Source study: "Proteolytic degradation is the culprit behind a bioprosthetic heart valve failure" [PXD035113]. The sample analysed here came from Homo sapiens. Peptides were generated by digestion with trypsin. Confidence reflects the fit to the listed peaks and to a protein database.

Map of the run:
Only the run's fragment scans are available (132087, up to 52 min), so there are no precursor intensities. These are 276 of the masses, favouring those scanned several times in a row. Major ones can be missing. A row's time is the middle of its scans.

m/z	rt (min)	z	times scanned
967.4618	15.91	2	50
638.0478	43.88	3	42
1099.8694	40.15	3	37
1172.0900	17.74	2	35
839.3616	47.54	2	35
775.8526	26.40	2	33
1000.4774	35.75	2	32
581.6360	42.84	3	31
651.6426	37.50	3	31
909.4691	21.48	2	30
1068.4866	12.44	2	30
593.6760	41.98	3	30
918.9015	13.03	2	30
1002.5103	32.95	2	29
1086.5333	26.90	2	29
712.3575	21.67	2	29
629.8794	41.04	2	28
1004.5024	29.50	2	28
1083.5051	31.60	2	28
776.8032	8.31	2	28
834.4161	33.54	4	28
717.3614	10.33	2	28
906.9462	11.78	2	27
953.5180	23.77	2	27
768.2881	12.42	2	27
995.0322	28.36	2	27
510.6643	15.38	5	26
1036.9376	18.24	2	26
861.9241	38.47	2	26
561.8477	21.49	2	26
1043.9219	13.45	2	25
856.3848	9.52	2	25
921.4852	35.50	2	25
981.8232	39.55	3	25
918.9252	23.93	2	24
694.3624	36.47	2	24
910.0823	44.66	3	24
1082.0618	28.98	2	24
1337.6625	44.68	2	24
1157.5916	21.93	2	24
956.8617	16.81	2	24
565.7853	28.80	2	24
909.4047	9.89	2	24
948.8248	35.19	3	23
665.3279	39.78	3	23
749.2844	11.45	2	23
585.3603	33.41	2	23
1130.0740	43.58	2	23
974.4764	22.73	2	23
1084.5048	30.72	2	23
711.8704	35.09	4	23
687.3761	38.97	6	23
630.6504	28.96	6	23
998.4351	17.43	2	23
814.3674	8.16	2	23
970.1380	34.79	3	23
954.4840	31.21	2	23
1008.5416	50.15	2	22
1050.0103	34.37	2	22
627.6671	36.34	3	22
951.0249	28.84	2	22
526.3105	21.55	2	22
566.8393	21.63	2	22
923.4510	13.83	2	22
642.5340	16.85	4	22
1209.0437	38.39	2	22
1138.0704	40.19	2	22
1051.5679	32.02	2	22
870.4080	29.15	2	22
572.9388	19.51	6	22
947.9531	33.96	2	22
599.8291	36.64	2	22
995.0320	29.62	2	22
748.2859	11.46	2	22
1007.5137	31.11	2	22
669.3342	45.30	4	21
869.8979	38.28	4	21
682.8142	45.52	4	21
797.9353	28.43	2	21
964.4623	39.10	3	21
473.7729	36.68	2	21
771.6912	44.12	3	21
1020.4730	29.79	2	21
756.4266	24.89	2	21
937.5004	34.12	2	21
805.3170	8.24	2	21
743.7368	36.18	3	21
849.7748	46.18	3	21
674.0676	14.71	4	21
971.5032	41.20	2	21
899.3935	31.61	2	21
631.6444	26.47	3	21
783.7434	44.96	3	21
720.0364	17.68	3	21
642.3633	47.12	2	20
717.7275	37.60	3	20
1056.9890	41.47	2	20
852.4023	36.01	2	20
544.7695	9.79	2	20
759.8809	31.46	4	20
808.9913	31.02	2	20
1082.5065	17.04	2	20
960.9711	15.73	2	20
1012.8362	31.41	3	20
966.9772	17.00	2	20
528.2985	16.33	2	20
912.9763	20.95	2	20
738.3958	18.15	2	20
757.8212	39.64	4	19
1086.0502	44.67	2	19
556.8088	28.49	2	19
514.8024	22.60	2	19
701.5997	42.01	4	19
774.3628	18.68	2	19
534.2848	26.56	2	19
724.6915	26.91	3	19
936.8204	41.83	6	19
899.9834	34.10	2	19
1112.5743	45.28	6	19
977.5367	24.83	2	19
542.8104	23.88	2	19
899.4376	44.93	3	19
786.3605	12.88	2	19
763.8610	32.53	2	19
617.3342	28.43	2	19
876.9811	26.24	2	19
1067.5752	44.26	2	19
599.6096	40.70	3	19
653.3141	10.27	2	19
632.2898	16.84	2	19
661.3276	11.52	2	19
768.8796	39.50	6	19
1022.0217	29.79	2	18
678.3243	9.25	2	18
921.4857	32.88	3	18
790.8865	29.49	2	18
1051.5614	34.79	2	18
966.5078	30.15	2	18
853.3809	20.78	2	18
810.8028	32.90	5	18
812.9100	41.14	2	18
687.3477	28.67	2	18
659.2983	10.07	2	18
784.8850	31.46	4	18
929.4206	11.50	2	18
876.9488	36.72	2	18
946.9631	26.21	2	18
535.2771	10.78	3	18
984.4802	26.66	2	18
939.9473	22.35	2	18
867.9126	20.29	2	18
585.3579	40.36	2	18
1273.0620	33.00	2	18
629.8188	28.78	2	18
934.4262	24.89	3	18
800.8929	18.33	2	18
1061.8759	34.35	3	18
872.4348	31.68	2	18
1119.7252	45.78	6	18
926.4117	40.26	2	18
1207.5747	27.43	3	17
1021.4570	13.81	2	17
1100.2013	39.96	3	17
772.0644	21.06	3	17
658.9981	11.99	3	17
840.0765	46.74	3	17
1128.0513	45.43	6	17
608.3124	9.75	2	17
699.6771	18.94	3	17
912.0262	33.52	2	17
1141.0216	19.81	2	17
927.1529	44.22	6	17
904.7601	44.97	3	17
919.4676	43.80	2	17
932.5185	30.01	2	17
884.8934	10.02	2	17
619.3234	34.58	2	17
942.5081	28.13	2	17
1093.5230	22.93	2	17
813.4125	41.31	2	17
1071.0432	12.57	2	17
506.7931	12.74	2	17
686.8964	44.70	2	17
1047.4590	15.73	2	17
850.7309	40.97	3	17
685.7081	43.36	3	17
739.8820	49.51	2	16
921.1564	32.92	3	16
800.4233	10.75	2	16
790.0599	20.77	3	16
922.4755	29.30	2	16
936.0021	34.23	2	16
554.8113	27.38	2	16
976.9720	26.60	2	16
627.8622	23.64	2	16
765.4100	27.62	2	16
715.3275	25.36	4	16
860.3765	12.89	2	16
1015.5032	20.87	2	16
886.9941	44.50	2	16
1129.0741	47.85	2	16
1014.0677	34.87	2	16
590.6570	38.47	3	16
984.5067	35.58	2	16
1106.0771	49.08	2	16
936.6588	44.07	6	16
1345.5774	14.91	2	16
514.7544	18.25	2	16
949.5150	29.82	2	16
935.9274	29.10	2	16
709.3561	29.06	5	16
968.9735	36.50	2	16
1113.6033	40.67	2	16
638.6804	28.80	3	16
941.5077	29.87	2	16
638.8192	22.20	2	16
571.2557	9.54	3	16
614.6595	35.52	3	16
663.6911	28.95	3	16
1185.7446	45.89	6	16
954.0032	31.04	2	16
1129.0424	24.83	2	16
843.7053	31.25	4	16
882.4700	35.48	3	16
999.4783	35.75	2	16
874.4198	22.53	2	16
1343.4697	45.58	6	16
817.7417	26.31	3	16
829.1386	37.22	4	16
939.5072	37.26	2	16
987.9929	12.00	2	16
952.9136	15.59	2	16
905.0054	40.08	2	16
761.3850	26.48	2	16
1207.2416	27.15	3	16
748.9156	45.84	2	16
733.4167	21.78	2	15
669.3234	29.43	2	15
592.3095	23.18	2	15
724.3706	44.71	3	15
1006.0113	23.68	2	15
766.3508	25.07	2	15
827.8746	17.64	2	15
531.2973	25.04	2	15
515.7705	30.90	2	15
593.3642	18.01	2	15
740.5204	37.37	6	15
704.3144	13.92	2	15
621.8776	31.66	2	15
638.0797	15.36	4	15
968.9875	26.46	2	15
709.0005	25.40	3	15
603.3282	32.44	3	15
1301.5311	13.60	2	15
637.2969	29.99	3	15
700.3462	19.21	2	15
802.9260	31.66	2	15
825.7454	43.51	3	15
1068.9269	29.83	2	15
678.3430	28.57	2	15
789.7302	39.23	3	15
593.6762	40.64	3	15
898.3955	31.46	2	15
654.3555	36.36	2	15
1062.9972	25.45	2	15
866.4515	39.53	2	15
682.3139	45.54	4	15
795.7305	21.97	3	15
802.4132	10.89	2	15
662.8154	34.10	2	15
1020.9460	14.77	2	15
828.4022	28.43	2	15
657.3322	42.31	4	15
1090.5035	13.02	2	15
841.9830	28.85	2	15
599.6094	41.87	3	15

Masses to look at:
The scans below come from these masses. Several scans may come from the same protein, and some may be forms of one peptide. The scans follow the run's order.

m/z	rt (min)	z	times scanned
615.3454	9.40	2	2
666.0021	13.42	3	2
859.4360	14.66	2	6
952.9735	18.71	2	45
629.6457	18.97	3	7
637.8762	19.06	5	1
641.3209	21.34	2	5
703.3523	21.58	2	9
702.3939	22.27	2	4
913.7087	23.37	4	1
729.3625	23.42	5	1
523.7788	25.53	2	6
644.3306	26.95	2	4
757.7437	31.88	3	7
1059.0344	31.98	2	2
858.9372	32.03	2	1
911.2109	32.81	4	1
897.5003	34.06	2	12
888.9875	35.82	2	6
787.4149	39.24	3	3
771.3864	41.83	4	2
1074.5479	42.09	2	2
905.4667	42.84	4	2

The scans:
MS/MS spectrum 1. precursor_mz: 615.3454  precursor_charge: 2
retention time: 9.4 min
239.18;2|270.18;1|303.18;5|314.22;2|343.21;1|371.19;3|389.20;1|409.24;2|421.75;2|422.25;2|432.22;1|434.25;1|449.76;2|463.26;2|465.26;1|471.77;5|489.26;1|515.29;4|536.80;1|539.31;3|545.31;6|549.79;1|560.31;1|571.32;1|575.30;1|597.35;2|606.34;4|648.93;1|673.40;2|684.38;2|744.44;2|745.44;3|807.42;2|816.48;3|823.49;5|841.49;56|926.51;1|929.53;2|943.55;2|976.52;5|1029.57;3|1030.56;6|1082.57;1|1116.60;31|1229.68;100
Matched peaks: 303.18 y2 +QR, 432.22 y3 +E, 545.31 y4 +L, 673.40 y5 +K, 744.44 y6 +A, 841.49 y7 +P, 471.77 y8(2+) +T, 1029.57 y9 +S, 515.29 y9(2+), 1116.60 y10 +S, 389.20 b4, 463.26 y8-NH3(2+), 549.79 y10-H2O(2+), 371.19 b4-H2O, 606.34 prec-H2O(2+), 1229.68 prec
Best candidate: ISSTPAKLEQR [confident]

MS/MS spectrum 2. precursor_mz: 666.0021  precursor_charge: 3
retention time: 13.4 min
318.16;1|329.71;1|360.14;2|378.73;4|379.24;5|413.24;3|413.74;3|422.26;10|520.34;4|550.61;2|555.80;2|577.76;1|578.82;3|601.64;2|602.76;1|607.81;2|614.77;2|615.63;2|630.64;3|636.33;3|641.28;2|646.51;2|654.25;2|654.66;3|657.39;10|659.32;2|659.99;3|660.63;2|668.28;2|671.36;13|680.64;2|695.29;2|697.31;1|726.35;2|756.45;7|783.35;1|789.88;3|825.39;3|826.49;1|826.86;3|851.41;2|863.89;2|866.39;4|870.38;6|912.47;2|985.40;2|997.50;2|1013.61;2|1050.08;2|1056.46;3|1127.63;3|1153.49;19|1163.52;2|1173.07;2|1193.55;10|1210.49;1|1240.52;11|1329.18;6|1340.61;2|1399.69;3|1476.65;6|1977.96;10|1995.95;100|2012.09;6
Matched peaks: 783.35 y6, 870.38 y7 +S, 985.40 y8 +D, 1153.49 y10 +PA, 1240.52 y11 +S, 1476.65 y13 +HV, 863.89 y15(2+) +LH, 520.34 b4, 657.39 b5 +H, 756.45 b6 +V, 378.73 b6(2+), 422.26 b7(2+) +S, 1399.69 b13, 413.24 b7-H2O(2+), 413.74 b7-NH3(2+), 659.99 prec-H2O(3+)
Best candidate: LRLHHVSPADSGEYVC(cam)R [confident]

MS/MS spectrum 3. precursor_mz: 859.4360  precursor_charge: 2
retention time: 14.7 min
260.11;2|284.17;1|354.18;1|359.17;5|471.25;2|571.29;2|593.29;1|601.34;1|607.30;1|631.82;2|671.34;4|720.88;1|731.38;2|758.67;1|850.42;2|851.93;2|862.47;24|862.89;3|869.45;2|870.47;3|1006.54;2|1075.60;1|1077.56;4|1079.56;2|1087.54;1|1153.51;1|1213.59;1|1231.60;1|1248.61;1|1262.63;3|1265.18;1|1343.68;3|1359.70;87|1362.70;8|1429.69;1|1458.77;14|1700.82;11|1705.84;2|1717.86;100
Matched peaks: 284.17 y2 +HK, 571.29 y4 +TW, 869.45 y7 +AQV, 1006.54 y8 +H, 1077.56 y9 +A, 1262.63 y11 +GQ, 631.82 y11(2+), 1359.70 y12 +P, 1458.77 y13 +V, 260.11 b2 +C(cam)V, 359.17 b3 +V, 1248.61 b12, 671.34 y12-H2O(2+), 720.88 y13-H2O(2+), 1231.60 b12-NH3, 850.42 prec-H2O(2+), 1717.86 prec
Best candidate: C(cam)VVPGQAHAQVTWHK [confident]

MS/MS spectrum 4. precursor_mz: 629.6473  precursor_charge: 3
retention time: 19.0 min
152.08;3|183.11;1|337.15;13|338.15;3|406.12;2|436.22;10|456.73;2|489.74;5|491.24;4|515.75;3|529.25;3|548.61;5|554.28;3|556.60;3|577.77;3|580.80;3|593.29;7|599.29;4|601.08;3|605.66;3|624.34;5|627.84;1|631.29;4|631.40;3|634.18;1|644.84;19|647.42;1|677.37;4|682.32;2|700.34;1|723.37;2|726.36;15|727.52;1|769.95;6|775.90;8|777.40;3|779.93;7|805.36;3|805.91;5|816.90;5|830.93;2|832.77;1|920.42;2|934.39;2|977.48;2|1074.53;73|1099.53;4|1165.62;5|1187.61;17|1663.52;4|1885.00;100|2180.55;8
Matched peaks: 977.48 y8, 1074.53 y9 +P, 1187.61 y10 +L, 644.84 y11(2+) +T, 726.36 y12(2+) +Y, 775.90 y13(2+) +V, 337.15 b3 +(pyro)-EPQ, 436.22 b4 +V, 599.29 b5 +Y, 700.34 b6 +T, 529.25 y9-NH3(2+), 830.93 y14-H2O(2+), 682.32 b6-H2O
Best candidate: (pyro)-EPQVYTLPPSREEMTK [doubtful]

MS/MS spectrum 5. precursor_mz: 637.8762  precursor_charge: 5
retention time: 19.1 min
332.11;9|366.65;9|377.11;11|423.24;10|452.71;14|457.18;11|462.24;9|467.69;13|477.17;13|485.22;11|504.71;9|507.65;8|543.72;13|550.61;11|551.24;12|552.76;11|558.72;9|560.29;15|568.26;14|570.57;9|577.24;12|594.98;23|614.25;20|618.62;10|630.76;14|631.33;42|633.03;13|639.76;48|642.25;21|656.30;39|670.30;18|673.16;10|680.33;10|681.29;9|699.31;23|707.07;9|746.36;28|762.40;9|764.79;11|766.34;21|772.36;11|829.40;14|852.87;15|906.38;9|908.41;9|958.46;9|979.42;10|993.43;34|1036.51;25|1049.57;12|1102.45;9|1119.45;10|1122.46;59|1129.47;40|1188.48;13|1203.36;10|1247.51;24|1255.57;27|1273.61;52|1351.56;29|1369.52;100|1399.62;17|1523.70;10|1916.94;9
Matched peaks: 423.24 y3 +FTR, 560.29 y4 +H, 631.33 y5 +A, 746.36 y6 +D, 906.38 y7 +C(cam), 993.43 y8 +S, 1122.46 y9 +E, 1369.52 y11 +SC(cam), 457.18 y11(3+), 485.22 b8(2+), 1129.47 b9 +C(cam), 670.30 b11(2+) +PI, 377.11 int SC(cam)E, 477.17 int C(cam)RC(cam)
Best candidate: AHSVEEC(cam)RC(cam)PIGYSGLSC(cam)ESC(cam)DAHFTR [fairly confident]

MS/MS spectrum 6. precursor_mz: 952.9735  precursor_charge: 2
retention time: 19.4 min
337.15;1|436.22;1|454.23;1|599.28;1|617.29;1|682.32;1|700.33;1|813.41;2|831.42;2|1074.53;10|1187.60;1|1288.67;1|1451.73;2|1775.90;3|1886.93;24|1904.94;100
Matched peaks: 1074.53 y9, 1187.60 y10 +L, 1288.67 y11 +T, 1451.73 y12 +Y, 1775.90 y15 +PQV, 454.23 b4, 617.29 b5 +Y, 831.42 b7 +TL, 337.15 b3-H2O, 436.22 b4-H2O, 599.28 b5-H2O, 700.33 b6-H2O, 813.41 b7-H2O, 1904.94 prec
Best candidate: EPQVYTLPPSREEMTK [fairly confident]

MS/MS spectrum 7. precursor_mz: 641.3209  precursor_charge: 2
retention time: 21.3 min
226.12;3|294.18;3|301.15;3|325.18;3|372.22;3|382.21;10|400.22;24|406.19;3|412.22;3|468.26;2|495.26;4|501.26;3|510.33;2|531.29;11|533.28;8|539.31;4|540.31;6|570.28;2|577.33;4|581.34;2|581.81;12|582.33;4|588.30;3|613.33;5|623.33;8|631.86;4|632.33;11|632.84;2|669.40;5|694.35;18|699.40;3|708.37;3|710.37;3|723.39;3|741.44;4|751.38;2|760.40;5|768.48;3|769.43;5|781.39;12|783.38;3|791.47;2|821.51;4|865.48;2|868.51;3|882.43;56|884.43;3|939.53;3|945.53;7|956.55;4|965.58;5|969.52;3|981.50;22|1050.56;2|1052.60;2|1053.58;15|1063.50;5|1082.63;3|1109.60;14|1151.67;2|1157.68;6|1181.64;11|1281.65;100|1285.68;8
Matched peaks: 531.29 y5, 694.35 y6 +Y, 781.39 y7 +S, 882.43 y8 +T, 981.50 y9 +V, 1109.60 y10 +K, 301.15 b3 +GDK, 400.22 b4 +V, 501.26 b5 +T, 588.30 b6 +S, 751.38 b7 +Y, 382.21 b4-H2O, 570.28 b6-H2O, 632.33 prec-H2O(2+), 1281.65 prec
Best candidate: GDKVTSYGGELR [fairly confident]

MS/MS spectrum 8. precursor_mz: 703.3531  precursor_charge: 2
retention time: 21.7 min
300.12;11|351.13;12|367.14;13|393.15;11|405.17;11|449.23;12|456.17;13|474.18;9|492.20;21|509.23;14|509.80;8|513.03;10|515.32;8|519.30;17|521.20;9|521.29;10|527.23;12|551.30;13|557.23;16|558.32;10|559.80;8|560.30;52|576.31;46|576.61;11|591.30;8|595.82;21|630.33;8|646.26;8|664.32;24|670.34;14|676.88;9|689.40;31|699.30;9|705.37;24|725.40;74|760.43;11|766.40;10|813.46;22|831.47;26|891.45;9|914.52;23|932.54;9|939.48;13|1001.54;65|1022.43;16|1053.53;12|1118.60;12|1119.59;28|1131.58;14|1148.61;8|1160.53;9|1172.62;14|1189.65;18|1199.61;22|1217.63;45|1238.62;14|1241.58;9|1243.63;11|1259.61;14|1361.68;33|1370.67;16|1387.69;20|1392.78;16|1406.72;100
Matched peaks: 519.30 y4, 576.31 y5 +G, 689.40 y6 +L, 760.43 y7 +A, 831.47 y8 +A, 914.52 y9 +T(-h2o), 1001.54 y10 +S, 1217.63 y12 +SE, 405.17 b4, 492.20 b5 +S, 646.26 b7 +T(-h2o)A, 1160.53 b12, 1259.61 b13 +V, 1199.61 y12-H2O, 474.18 b5-H2O, 557.23 b6-H2O, 699.30 b8-H2O, 1241.58 b13-H2O
Best candidate: STSEST(-h2o)AALGC(cam)LVK [fairly confident]

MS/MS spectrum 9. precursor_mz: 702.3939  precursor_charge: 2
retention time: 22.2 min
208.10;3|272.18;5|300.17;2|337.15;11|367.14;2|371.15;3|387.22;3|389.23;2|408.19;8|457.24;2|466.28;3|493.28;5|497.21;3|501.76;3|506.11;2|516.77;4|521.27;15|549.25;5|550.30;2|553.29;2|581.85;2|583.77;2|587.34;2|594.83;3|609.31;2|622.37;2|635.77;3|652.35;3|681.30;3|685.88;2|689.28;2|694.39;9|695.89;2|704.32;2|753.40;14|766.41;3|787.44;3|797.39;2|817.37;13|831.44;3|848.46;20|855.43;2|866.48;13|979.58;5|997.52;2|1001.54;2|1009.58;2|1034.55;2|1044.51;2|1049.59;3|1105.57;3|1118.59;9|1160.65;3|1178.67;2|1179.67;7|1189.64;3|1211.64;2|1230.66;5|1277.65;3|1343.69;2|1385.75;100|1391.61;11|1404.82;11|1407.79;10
Matched peaks: 466.28 y3 +YKR, 652.35 y4 +W, 753.40 y5 +T, 866.48 y6 +I, 979.58 y7 +I, 1178.67 y9 +QA, 1160.65 y9-H2O, 208.10 b2-H2O, 337.15 b3-NH3, 408.19 b4-NH3, 521.27 b5-NH3, 1211.64 b10-H2O
Best candidate: QPQAIITWYKR [confident]

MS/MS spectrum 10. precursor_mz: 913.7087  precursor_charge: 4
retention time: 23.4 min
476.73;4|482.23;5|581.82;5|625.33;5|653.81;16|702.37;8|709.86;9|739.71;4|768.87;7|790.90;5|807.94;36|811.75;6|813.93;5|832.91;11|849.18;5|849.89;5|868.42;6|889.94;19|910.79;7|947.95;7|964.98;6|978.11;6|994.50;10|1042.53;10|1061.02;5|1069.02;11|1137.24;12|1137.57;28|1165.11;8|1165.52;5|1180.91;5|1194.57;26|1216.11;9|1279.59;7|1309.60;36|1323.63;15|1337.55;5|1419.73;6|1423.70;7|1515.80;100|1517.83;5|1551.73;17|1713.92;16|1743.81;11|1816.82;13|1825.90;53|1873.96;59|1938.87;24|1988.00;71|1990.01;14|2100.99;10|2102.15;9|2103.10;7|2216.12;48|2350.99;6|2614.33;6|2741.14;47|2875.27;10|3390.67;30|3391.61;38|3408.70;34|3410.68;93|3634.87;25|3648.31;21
Matched peaks: 581.82 y9(2+), 709.86 y12(2+) +GQA, 1515.80 y13 +P, 807.94 y14(2+) +V, 1713.92 y15 +V, 1873.96 y16 +C(cam), 625.33 y16(3+), 1988.00 y17 +N, 994.50 y17(2+), 2216.12 y19 +DL, 1165.11 y20(2+) +L, 1137.24 y31(3+), 1323.63 b13, 1551.73 b15 +LD, 832.91 b16(2+) +L, 889.94 b17(2+) +N, 1938.87 b18 +C(cam), 1069.02 b20(2+) +VV, 1042.53 y18-NH3(2+), 3391.61 y31-H2O, 653.81 b13-NH3(2+), 1137.57 y31(3+) M+1
Best candidate: IEPSSSHVAEGQTLDLNC(cam)VVPGQAHAQVTWHKR [fairly confident]

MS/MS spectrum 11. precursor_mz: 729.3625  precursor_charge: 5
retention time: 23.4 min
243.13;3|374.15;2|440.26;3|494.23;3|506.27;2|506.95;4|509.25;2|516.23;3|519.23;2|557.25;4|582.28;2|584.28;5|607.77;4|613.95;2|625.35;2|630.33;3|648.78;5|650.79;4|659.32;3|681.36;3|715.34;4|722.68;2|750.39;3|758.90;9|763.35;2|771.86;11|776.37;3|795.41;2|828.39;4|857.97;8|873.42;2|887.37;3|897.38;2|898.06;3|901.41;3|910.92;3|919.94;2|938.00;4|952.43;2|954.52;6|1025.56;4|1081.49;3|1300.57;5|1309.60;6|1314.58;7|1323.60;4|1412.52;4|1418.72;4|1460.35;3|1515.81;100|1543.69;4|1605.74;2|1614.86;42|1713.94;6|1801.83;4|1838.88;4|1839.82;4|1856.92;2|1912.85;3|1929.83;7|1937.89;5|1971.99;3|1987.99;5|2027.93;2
Matched peaks: 954.52 y7, 1025.56 y8 +A, 681.36 y11(2+) +QAH, 1418.72 y12 +G, 1515.81 y13 +P, 1614.86 y14 +V, 1713.94 y15 +V, 1987.99 y17 +NC(cam), 243.13 b2 +IE, 1314.58 b13, 771.86 b15(2+) +LD, 828.39 b16(2+) +L, 1929.83 b18 +NC(cam), 1309.60 b25(2+), 873.42 b25(3+), 1856.92 y16-NH3, 648.78 b13-H2O(2+), 1912.85 b18-NH3, 374.15 int NC(cam)V
Best candidate: IESSSSHVAEGETLDLNC(cam)VVPGQAHAQVTWHKR [fairly confident]

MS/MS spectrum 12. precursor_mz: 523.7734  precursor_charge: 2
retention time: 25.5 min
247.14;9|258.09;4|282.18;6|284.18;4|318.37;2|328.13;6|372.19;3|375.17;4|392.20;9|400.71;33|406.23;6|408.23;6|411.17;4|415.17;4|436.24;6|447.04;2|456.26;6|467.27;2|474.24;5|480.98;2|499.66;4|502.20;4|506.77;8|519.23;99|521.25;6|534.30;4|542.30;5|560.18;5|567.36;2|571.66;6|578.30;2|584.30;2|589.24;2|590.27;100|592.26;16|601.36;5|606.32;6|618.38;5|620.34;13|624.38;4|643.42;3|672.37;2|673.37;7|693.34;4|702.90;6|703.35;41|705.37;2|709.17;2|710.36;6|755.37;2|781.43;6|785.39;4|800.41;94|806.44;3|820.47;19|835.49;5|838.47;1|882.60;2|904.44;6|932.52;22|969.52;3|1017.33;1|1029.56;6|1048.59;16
Matched peaks: 519.23 y4, 590.27 y5 +A, 703.35 y6 +L, 800.41 y7 +P, 400.71 y7(2+), 474.24 y8(2+) +F, 247.14 b2 +VF, 502.20 y4-NH3, 392.20 y7-NH3(2+), 258.09 int PC(cam)
Best candidate: VFPLAPC(cam)SR [confident]

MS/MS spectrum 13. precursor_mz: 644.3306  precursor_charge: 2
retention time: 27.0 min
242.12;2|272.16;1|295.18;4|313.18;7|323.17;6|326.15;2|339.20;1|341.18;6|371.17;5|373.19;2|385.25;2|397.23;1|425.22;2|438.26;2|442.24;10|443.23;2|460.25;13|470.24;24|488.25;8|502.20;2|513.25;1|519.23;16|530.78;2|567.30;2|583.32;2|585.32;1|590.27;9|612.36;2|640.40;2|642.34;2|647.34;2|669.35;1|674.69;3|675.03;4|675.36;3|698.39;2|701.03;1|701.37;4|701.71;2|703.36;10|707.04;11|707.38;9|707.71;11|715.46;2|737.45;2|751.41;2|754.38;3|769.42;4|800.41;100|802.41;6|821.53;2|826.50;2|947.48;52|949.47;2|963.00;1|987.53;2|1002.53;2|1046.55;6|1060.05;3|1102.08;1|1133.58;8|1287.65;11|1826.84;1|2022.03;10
Compared with scan 12, this peptide measures about 241.11 Da heavier. Shared peaks include that scan's y4, y5, y6 and y7. Moved by the same mass: scan 12's b2 to 488.25 (b5 here).
Matched peaks: 519.23 y4, 590.27 y5 +A, 703.36 y6 +L, 800.41 y7 +P, 947.48 y8 +F, 1046.55 y9 +V, 1133.58 y10 +S, 567.30 y10(2+), 242.12 b3 +GPS, 341.18 b4 +V, 488.25 b5 +F, 698.39 b7 +PL, 769.42 b8 +A, 323.17 b4-H2O, 470.24 b5-H2O, 751.41 b8-H2O, 460.25 a5, 1287.65 prec
Best candidate: GPSVFPLAPC(cam)SR [confident]

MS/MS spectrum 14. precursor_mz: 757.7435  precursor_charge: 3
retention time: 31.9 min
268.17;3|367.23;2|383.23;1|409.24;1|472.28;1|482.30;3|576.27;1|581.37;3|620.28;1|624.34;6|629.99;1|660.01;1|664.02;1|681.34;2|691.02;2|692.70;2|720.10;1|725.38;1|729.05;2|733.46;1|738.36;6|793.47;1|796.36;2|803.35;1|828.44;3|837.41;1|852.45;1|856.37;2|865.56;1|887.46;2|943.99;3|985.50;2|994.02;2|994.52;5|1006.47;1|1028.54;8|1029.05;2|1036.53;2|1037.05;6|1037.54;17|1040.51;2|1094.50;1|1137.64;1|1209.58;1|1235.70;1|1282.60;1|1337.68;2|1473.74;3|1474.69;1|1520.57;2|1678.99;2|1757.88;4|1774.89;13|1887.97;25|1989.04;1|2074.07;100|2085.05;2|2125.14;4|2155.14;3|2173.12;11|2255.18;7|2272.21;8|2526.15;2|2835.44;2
Matched peaks: 624.34 y5, 1037.54 y8 +WLN, 1209.58 y9 +D(cam), 1474.69 y11 +HQ, 887.46 y14(2+) +TVV, 943.99 y15(2+) +L, 1037.05 y17(2+) +SV, 2125.14 b18, 1028.54 y17-NH3(2+), 2155.14 y18-NH3, 268.17 b3-H2O, 367.23 b4-H2O, 581.37 b6-H2O
Best candidate: VVSVLTVVHQD(cam)WLNGKEYK [doubtful]; alternatively VVSVLTVVH(cam)QDWLNGKEYK [doubtful]
The peaks do not settle the modification site.

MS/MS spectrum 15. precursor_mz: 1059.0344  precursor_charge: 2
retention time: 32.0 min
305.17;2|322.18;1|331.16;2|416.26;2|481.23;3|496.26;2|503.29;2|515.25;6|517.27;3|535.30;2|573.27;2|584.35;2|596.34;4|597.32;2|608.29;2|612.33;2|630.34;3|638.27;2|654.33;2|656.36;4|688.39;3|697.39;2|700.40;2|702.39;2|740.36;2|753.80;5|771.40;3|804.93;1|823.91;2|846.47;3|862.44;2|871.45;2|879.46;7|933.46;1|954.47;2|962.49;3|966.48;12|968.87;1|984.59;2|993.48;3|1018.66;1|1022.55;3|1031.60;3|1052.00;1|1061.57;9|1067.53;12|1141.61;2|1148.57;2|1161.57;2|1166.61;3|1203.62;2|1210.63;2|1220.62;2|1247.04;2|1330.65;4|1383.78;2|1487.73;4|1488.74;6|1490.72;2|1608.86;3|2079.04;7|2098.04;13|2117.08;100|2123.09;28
Matched peaks: 322.18 y2 +FR, 597.32 y4 +FQ, 654.33 y5 +G, 879.46 y7 +PQ, 966.48 y8 +S, 1067.53 y9 +T, 1166.61 y10 +V, 1487.73 y13 +ASY, 630.34 b7, 305.17 y2-NH3, 1148.57 y10-H2O, 612.33 b7-H2O, 933.46 b10-H2O, 1220.62 b13-H2O, 2117.08 prec, 1488.74 y13 M+1
Best candidate: VISSGSVASYVTSPQGFQFR [fairly confident]

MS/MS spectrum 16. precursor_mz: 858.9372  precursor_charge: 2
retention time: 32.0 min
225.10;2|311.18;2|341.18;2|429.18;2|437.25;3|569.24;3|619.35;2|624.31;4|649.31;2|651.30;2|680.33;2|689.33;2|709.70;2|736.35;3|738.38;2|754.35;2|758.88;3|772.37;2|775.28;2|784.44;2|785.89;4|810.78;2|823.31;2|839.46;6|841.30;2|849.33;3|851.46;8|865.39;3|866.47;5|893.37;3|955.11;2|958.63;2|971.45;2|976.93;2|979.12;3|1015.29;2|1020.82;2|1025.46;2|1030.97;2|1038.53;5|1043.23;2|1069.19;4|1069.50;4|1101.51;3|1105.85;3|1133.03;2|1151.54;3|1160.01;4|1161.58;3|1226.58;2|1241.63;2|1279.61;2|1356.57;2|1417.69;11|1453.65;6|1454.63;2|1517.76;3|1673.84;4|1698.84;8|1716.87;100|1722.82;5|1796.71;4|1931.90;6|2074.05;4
Matched peaks: 738.38 y6, 851.46 y7 +L, 1417.69 y11, 758.88 y12(2+) +V, 437.25 b4, 680.33 b6 +QD, 785.89 b13(2+), 1716.87 prec
Best candidate: TVVHQDWLNGKEYK [leaning]

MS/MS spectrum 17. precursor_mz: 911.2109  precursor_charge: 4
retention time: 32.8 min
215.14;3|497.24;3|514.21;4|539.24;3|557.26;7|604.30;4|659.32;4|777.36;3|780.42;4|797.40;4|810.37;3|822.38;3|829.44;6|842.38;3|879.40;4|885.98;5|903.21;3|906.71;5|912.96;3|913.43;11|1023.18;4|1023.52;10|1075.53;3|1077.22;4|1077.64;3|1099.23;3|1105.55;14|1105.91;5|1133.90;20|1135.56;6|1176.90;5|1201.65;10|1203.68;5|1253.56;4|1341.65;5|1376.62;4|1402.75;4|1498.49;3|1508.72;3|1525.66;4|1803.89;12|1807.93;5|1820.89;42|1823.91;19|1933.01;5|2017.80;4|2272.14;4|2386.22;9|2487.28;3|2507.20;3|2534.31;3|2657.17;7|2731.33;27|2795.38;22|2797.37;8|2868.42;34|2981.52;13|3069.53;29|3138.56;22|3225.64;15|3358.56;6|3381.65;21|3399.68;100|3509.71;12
Matched peaks: 1201.65 y9, 829.44 y14(2+), 885.98 y15(2+) +L, 2386.22 y20, 2487.28 y21 +T, 2795.38 y24 +NGH, 1075.53 y29(3+), 3381.65 y31-NH3, 3509.71 y32-H2O, 557.26 b6-H2O, 215.14 a2, 906.71 prec-NH3(4+)
Best candidate: IESSSASLANGHTLDLNC(cam)LVASQAPHTITWYKR as its M+1 isotope [tentative]; alternatively IESSSASLAN(deam)GHTLDLNC(cam)LVASQAPHTITWYKR [doubtful]
The extra dalton could be deamidation or an isotope peak.

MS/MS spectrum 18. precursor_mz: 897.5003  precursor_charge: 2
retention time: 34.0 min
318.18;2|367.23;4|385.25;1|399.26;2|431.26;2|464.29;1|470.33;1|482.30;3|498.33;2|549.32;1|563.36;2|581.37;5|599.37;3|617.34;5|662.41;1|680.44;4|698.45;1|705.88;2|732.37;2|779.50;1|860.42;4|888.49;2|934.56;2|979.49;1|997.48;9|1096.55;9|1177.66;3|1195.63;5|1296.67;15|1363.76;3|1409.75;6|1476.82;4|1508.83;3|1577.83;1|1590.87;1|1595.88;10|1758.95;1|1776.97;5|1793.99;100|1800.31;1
Matched peaks: 318.18 y3 +NGK, 431.26 y4 +L, 617.34 y5 +W, 732.37 y6 +D, 860.42 y7 +Q, 997.48 y8 +H, 1096.55 y9 +V, 1195.63 y10 +V, 1296.67 y11 +T, 1409.75 y12 +L, 1508.83 y13 +V, 1595.88 y14 +S, 385.25 b4, 498.33 b5 +L, 599.37 b6 +T, 698.45 b7 +V, 934.56 b9 +VH, 1177.66 b11 +QD, 1363.76 b12 +W, 1476.82 b13 +L, 1590.87 b14 +N, 979.49 y8-H2O, 1577.83 y14-H2O, 367.23 b4-H2O, 581.37 b6-H2O, 680.44 b7-H2O, 779.50 b8-H2O, 888.49 prec-H2O(2+), 1793.99 prec, 399.26 int VSVL
Best candidate: VVSVLTVVHQDWLNGK [confident]

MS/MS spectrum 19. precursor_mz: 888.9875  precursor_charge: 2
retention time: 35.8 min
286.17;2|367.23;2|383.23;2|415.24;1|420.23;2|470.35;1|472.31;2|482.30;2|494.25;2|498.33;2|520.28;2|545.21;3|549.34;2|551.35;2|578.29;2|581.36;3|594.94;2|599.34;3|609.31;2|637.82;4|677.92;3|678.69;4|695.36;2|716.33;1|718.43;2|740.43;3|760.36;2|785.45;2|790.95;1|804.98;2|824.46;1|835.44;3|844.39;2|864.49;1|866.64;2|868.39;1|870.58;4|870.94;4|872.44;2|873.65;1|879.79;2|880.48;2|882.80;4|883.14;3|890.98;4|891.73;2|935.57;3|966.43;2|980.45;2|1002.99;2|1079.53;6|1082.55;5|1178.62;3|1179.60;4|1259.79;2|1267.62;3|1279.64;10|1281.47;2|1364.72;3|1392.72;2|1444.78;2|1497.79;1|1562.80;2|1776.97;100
Matched peaks: -
Best candidate: no peptide assigned

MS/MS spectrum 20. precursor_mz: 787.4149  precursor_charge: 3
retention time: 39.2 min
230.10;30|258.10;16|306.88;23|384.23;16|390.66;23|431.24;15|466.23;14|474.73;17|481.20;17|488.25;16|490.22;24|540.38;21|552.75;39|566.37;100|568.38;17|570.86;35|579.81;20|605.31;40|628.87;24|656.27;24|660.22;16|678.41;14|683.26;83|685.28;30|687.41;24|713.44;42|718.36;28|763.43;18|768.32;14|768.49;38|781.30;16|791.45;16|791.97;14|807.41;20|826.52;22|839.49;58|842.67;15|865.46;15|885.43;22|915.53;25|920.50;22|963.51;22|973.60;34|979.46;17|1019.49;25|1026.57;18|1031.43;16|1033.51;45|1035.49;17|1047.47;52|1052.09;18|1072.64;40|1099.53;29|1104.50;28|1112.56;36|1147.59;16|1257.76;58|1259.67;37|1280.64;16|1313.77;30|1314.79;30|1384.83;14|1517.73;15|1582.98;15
Matched peaks: 566.37 y5, 713.44 y6 +F, 826.52 y7 +L, 973.60 y8 +F, 1072.64 y9 +V, 628.87 y11(2+) +PS, 1313.77 y12 +G, 839.49 y16(2+), 1052.09 y20(2+), 258.10 b2 +C(cam)P, 683.26 b6, 1047.47 b10, 1104.50 b11 +G, 230.10 a2
Best candidate: C(cam)PPC(cam)PAPPVAGPSVFLFPPKPK [fairly confident]

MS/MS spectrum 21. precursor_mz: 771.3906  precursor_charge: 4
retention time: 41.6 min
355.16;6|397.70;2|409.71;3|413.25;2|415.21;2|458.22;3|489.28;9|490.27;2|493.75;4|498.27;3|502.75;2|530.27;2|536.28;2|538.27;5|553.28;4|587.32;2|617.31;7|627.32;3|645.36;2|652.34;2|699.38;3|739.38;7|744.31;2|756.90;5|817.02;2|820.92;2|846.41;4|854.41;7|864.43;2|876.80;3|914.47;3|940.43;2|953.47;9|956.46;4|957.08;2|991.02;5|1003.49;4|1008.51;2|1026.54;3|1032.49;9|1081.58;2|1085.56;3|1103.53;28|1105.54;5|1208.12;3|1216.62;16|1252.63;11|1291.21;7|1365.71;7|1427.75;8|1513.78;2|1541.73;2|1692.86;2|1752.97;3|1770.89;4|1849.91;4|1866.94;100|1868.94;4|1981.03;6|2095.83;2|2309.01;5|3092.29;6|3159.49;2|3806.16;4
Matched peaks: 489.28 y5, 652.34 y6 +Y, 739.38 y7 +S, 854.41 y8 +D, 953.47 y9 +V, 1081.58 y10 +K, 1252.63 y12 +GN, 1365.71 y13 +L, 756.90 y14(2+) +F, 820.92 y15(2+) +Q, 1866.94 y17 +PE, 846.41 b7, 1032.49 b8 +W, 1103.53 b9 +A, 1216.62 b10 +L, 1849.91 y17-NH3, 355.16 int PEQ, 413.25 int LGNK
Best candidate: FLVHDSFWALPEQFLGNKVDSYGGSLR [confident]

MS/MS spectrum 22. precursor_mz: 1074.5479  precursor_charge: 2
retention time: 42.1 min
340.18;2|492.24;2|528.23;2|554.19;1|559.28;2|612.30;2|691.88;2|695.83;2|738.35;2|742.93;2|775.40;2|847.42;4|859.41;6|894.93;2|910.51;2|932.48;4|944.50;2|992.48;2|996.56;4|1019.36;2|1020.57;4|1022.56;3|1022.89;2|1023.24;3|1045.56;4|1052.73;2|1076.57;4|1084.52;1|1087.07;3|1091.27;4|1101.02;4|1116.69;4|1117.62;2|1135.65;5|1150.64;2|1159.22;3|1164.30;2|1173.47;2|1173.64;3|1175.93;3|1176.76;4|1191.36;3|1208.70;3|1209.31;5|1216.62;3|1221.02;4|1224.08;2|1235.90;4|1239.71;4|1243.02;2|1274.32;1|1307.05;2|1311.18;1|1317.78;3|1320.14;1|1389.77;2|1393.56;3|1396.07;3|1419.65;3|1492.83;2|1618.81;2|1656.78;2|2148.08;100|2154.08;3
Matched peaks: 932.48 y8, 1045.56 y9 +L, 894.93 y15(2+), 612.30 b5, 1216.62 b10, 859.41 b14(2+), 992.48 b17-H2O(2+), 2148.08 prec
Best candidate: FLVHDSFWALPEQFLGNK [fairly confident]

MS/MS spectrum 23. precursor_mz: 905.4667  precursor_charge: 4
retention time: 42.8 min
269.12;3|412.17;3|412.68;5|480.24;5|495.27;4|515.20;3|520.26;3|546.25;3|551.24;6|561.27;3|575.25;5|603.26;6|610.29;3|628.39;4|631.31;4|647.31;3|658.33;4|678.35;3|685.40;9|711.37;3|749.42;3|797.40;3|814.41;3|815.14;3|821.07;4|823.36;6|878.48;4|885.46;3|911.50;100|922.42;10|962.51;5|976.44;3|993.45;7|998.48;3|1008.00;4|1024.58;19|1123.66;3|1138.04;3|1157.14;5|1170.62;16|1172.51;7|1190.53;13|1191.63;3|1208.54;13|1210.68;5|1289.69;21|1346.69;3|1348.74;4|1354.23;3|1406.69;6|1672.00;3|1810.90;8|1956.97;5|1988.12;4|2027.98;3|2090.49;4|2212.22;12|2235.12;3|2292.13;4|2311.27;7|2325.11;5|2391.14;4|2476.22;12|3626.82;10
Matched peaks: 628.39 y5, 685.40 y6 +G, 911.50 y8 +PE, 1024.58 y9 +L, 1123.66 y10 +V, 1210.68 y11 +S, 2212.22 y21, 2311.27 y22 +V, 1348.74 y26(2+), 603.26 b6, 922.42 b9 +YGV, 993.45 b10 +A, 1208.54 b12 +QS, 1406.69 b14 +VV, 1956.97 b19, 515.20 b5-NH3, 976.44 b10-NH3, 1190.53 b12-H2O, 998.48 b20-H2O(2+), 2292.13 b23-NH3, 2391.14 b24-NH3, 480.24 int PEGPV
Best candidate: C(cam)VASNAYGVAQSVVNLSVHGPPTVSVLPEGPVWVK as its M+1 isotope [leaning]; alternatively C(cam)VASNAYGVAQSVVN(deam)LSVHGPPTVSVLPEGPVWVK [doubtful]
The extra dalton could be deamidation or an isotope peak.

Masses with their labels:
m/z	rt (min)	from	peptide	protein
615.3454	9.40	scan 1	ISSTPAKLEQR	HSPG2
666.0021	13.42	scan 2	LRLHHVSPADSGEYVC(cam)R	HSPG2
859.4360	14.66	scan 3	C(cam)VVPGQAHAQVTWHK	HSPG2
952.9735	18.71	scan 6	EPQVYTLPPSREEMTK	IGHG2 (or a close relative)
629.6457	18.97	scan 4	(pyro)-EPQVYTLPPSREEMTK (only a guess)	IGHG2 (or a close relative), if the peptide is right
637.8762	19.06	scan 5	AHSVEEC(cam)RC(cam)PIGYSGLSC(cam)ESC(cam)DAHFTR	HSPG2
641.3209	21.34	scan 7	GDKVTSYGGELR	HSPG2
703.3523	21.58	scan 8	STSEST(-h2o)AALGC(cam)LVK	IGHG2 (or a close relative)
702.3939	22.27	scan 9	QPQAIITWYKR	HSPG2
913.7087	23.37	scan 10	IEPSSSHVAEGQTLDLNC(cam)VVPGQAHAQVTWHKR	HSPG2
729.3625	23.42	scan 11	IESSSSHVAEGETLDLNC(cam)VVPGQAHAQVTWHKR	HSPG2
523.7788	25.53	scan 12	VFPLAPC(cam)SR	IGHG2 (or a close relative)
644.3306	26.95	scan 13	GPSVFPLAPC(cam)SR	IGHG2 (or a close relative)
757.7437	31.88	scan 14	VVSVLTVVHQD(cam)WLNGKEYK (only a guess)	IGHG2, if the peptide is right
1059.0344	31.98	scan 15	VISSGSVASYVTSPQGFQFR	HSPG2
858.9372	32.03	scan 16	TVVHQDWLNGKEYK (uncertain)	IGHG2, if the peptide is right
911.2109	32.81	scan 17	IESSSASLANGHTLDLNC(cam)LVASQAPHTITWYKR as its M+1 isotope (uncertain)	HSPG2, if the peptide is right
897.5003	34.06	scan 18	VVSVLTVVHQDWLNGK	IGHG2
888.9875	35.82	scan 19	not assigned	-
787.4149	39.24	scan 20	C(cam)PPC(cam)PAPPVAGPSVFLFPPKPK	IGHG2
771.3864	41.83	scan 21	FLVHDSFWALPEQFLGNKVDSYGGSLR	HSPG2
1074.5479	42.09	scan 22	FLVHDSFWALPEQFLGNK	HSPG2
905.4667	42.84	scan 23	C(cam)VASNAYGVAQSVVNLSVHGPPTVSVLPEGPVWVK as its M+1 isotope (uncertain)	HSPG2

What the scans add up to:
- Scans 1, 2, 3, 5, 7, 9, 10, 11, 15, 21, 22 and 23: 12 peptides of Basement membrane-specific heparan sulfate proteoglycan core protein (HSPG2, P98160). These scans cover residues 168-187, 589-615, 725-751, 999-1010, 2156-2188, 2656-2666, 2731-2763, 2778-2794, 3091-3125 and 3149-3159 of its 4391 residues. Scan 17 may belong here too.
- Scans 6, 8, 12, 13, 18 and 20: 6 peptides of Immunoglobulin heavy constant gamma 2 (IGHG2, P01859). These scans cover residues 5-30, 106-127, 181-196 and 224-239 of its 395 residues. 4 of the peptides could also come from a close relative. Scans 4, 14 and 16 may belong here too.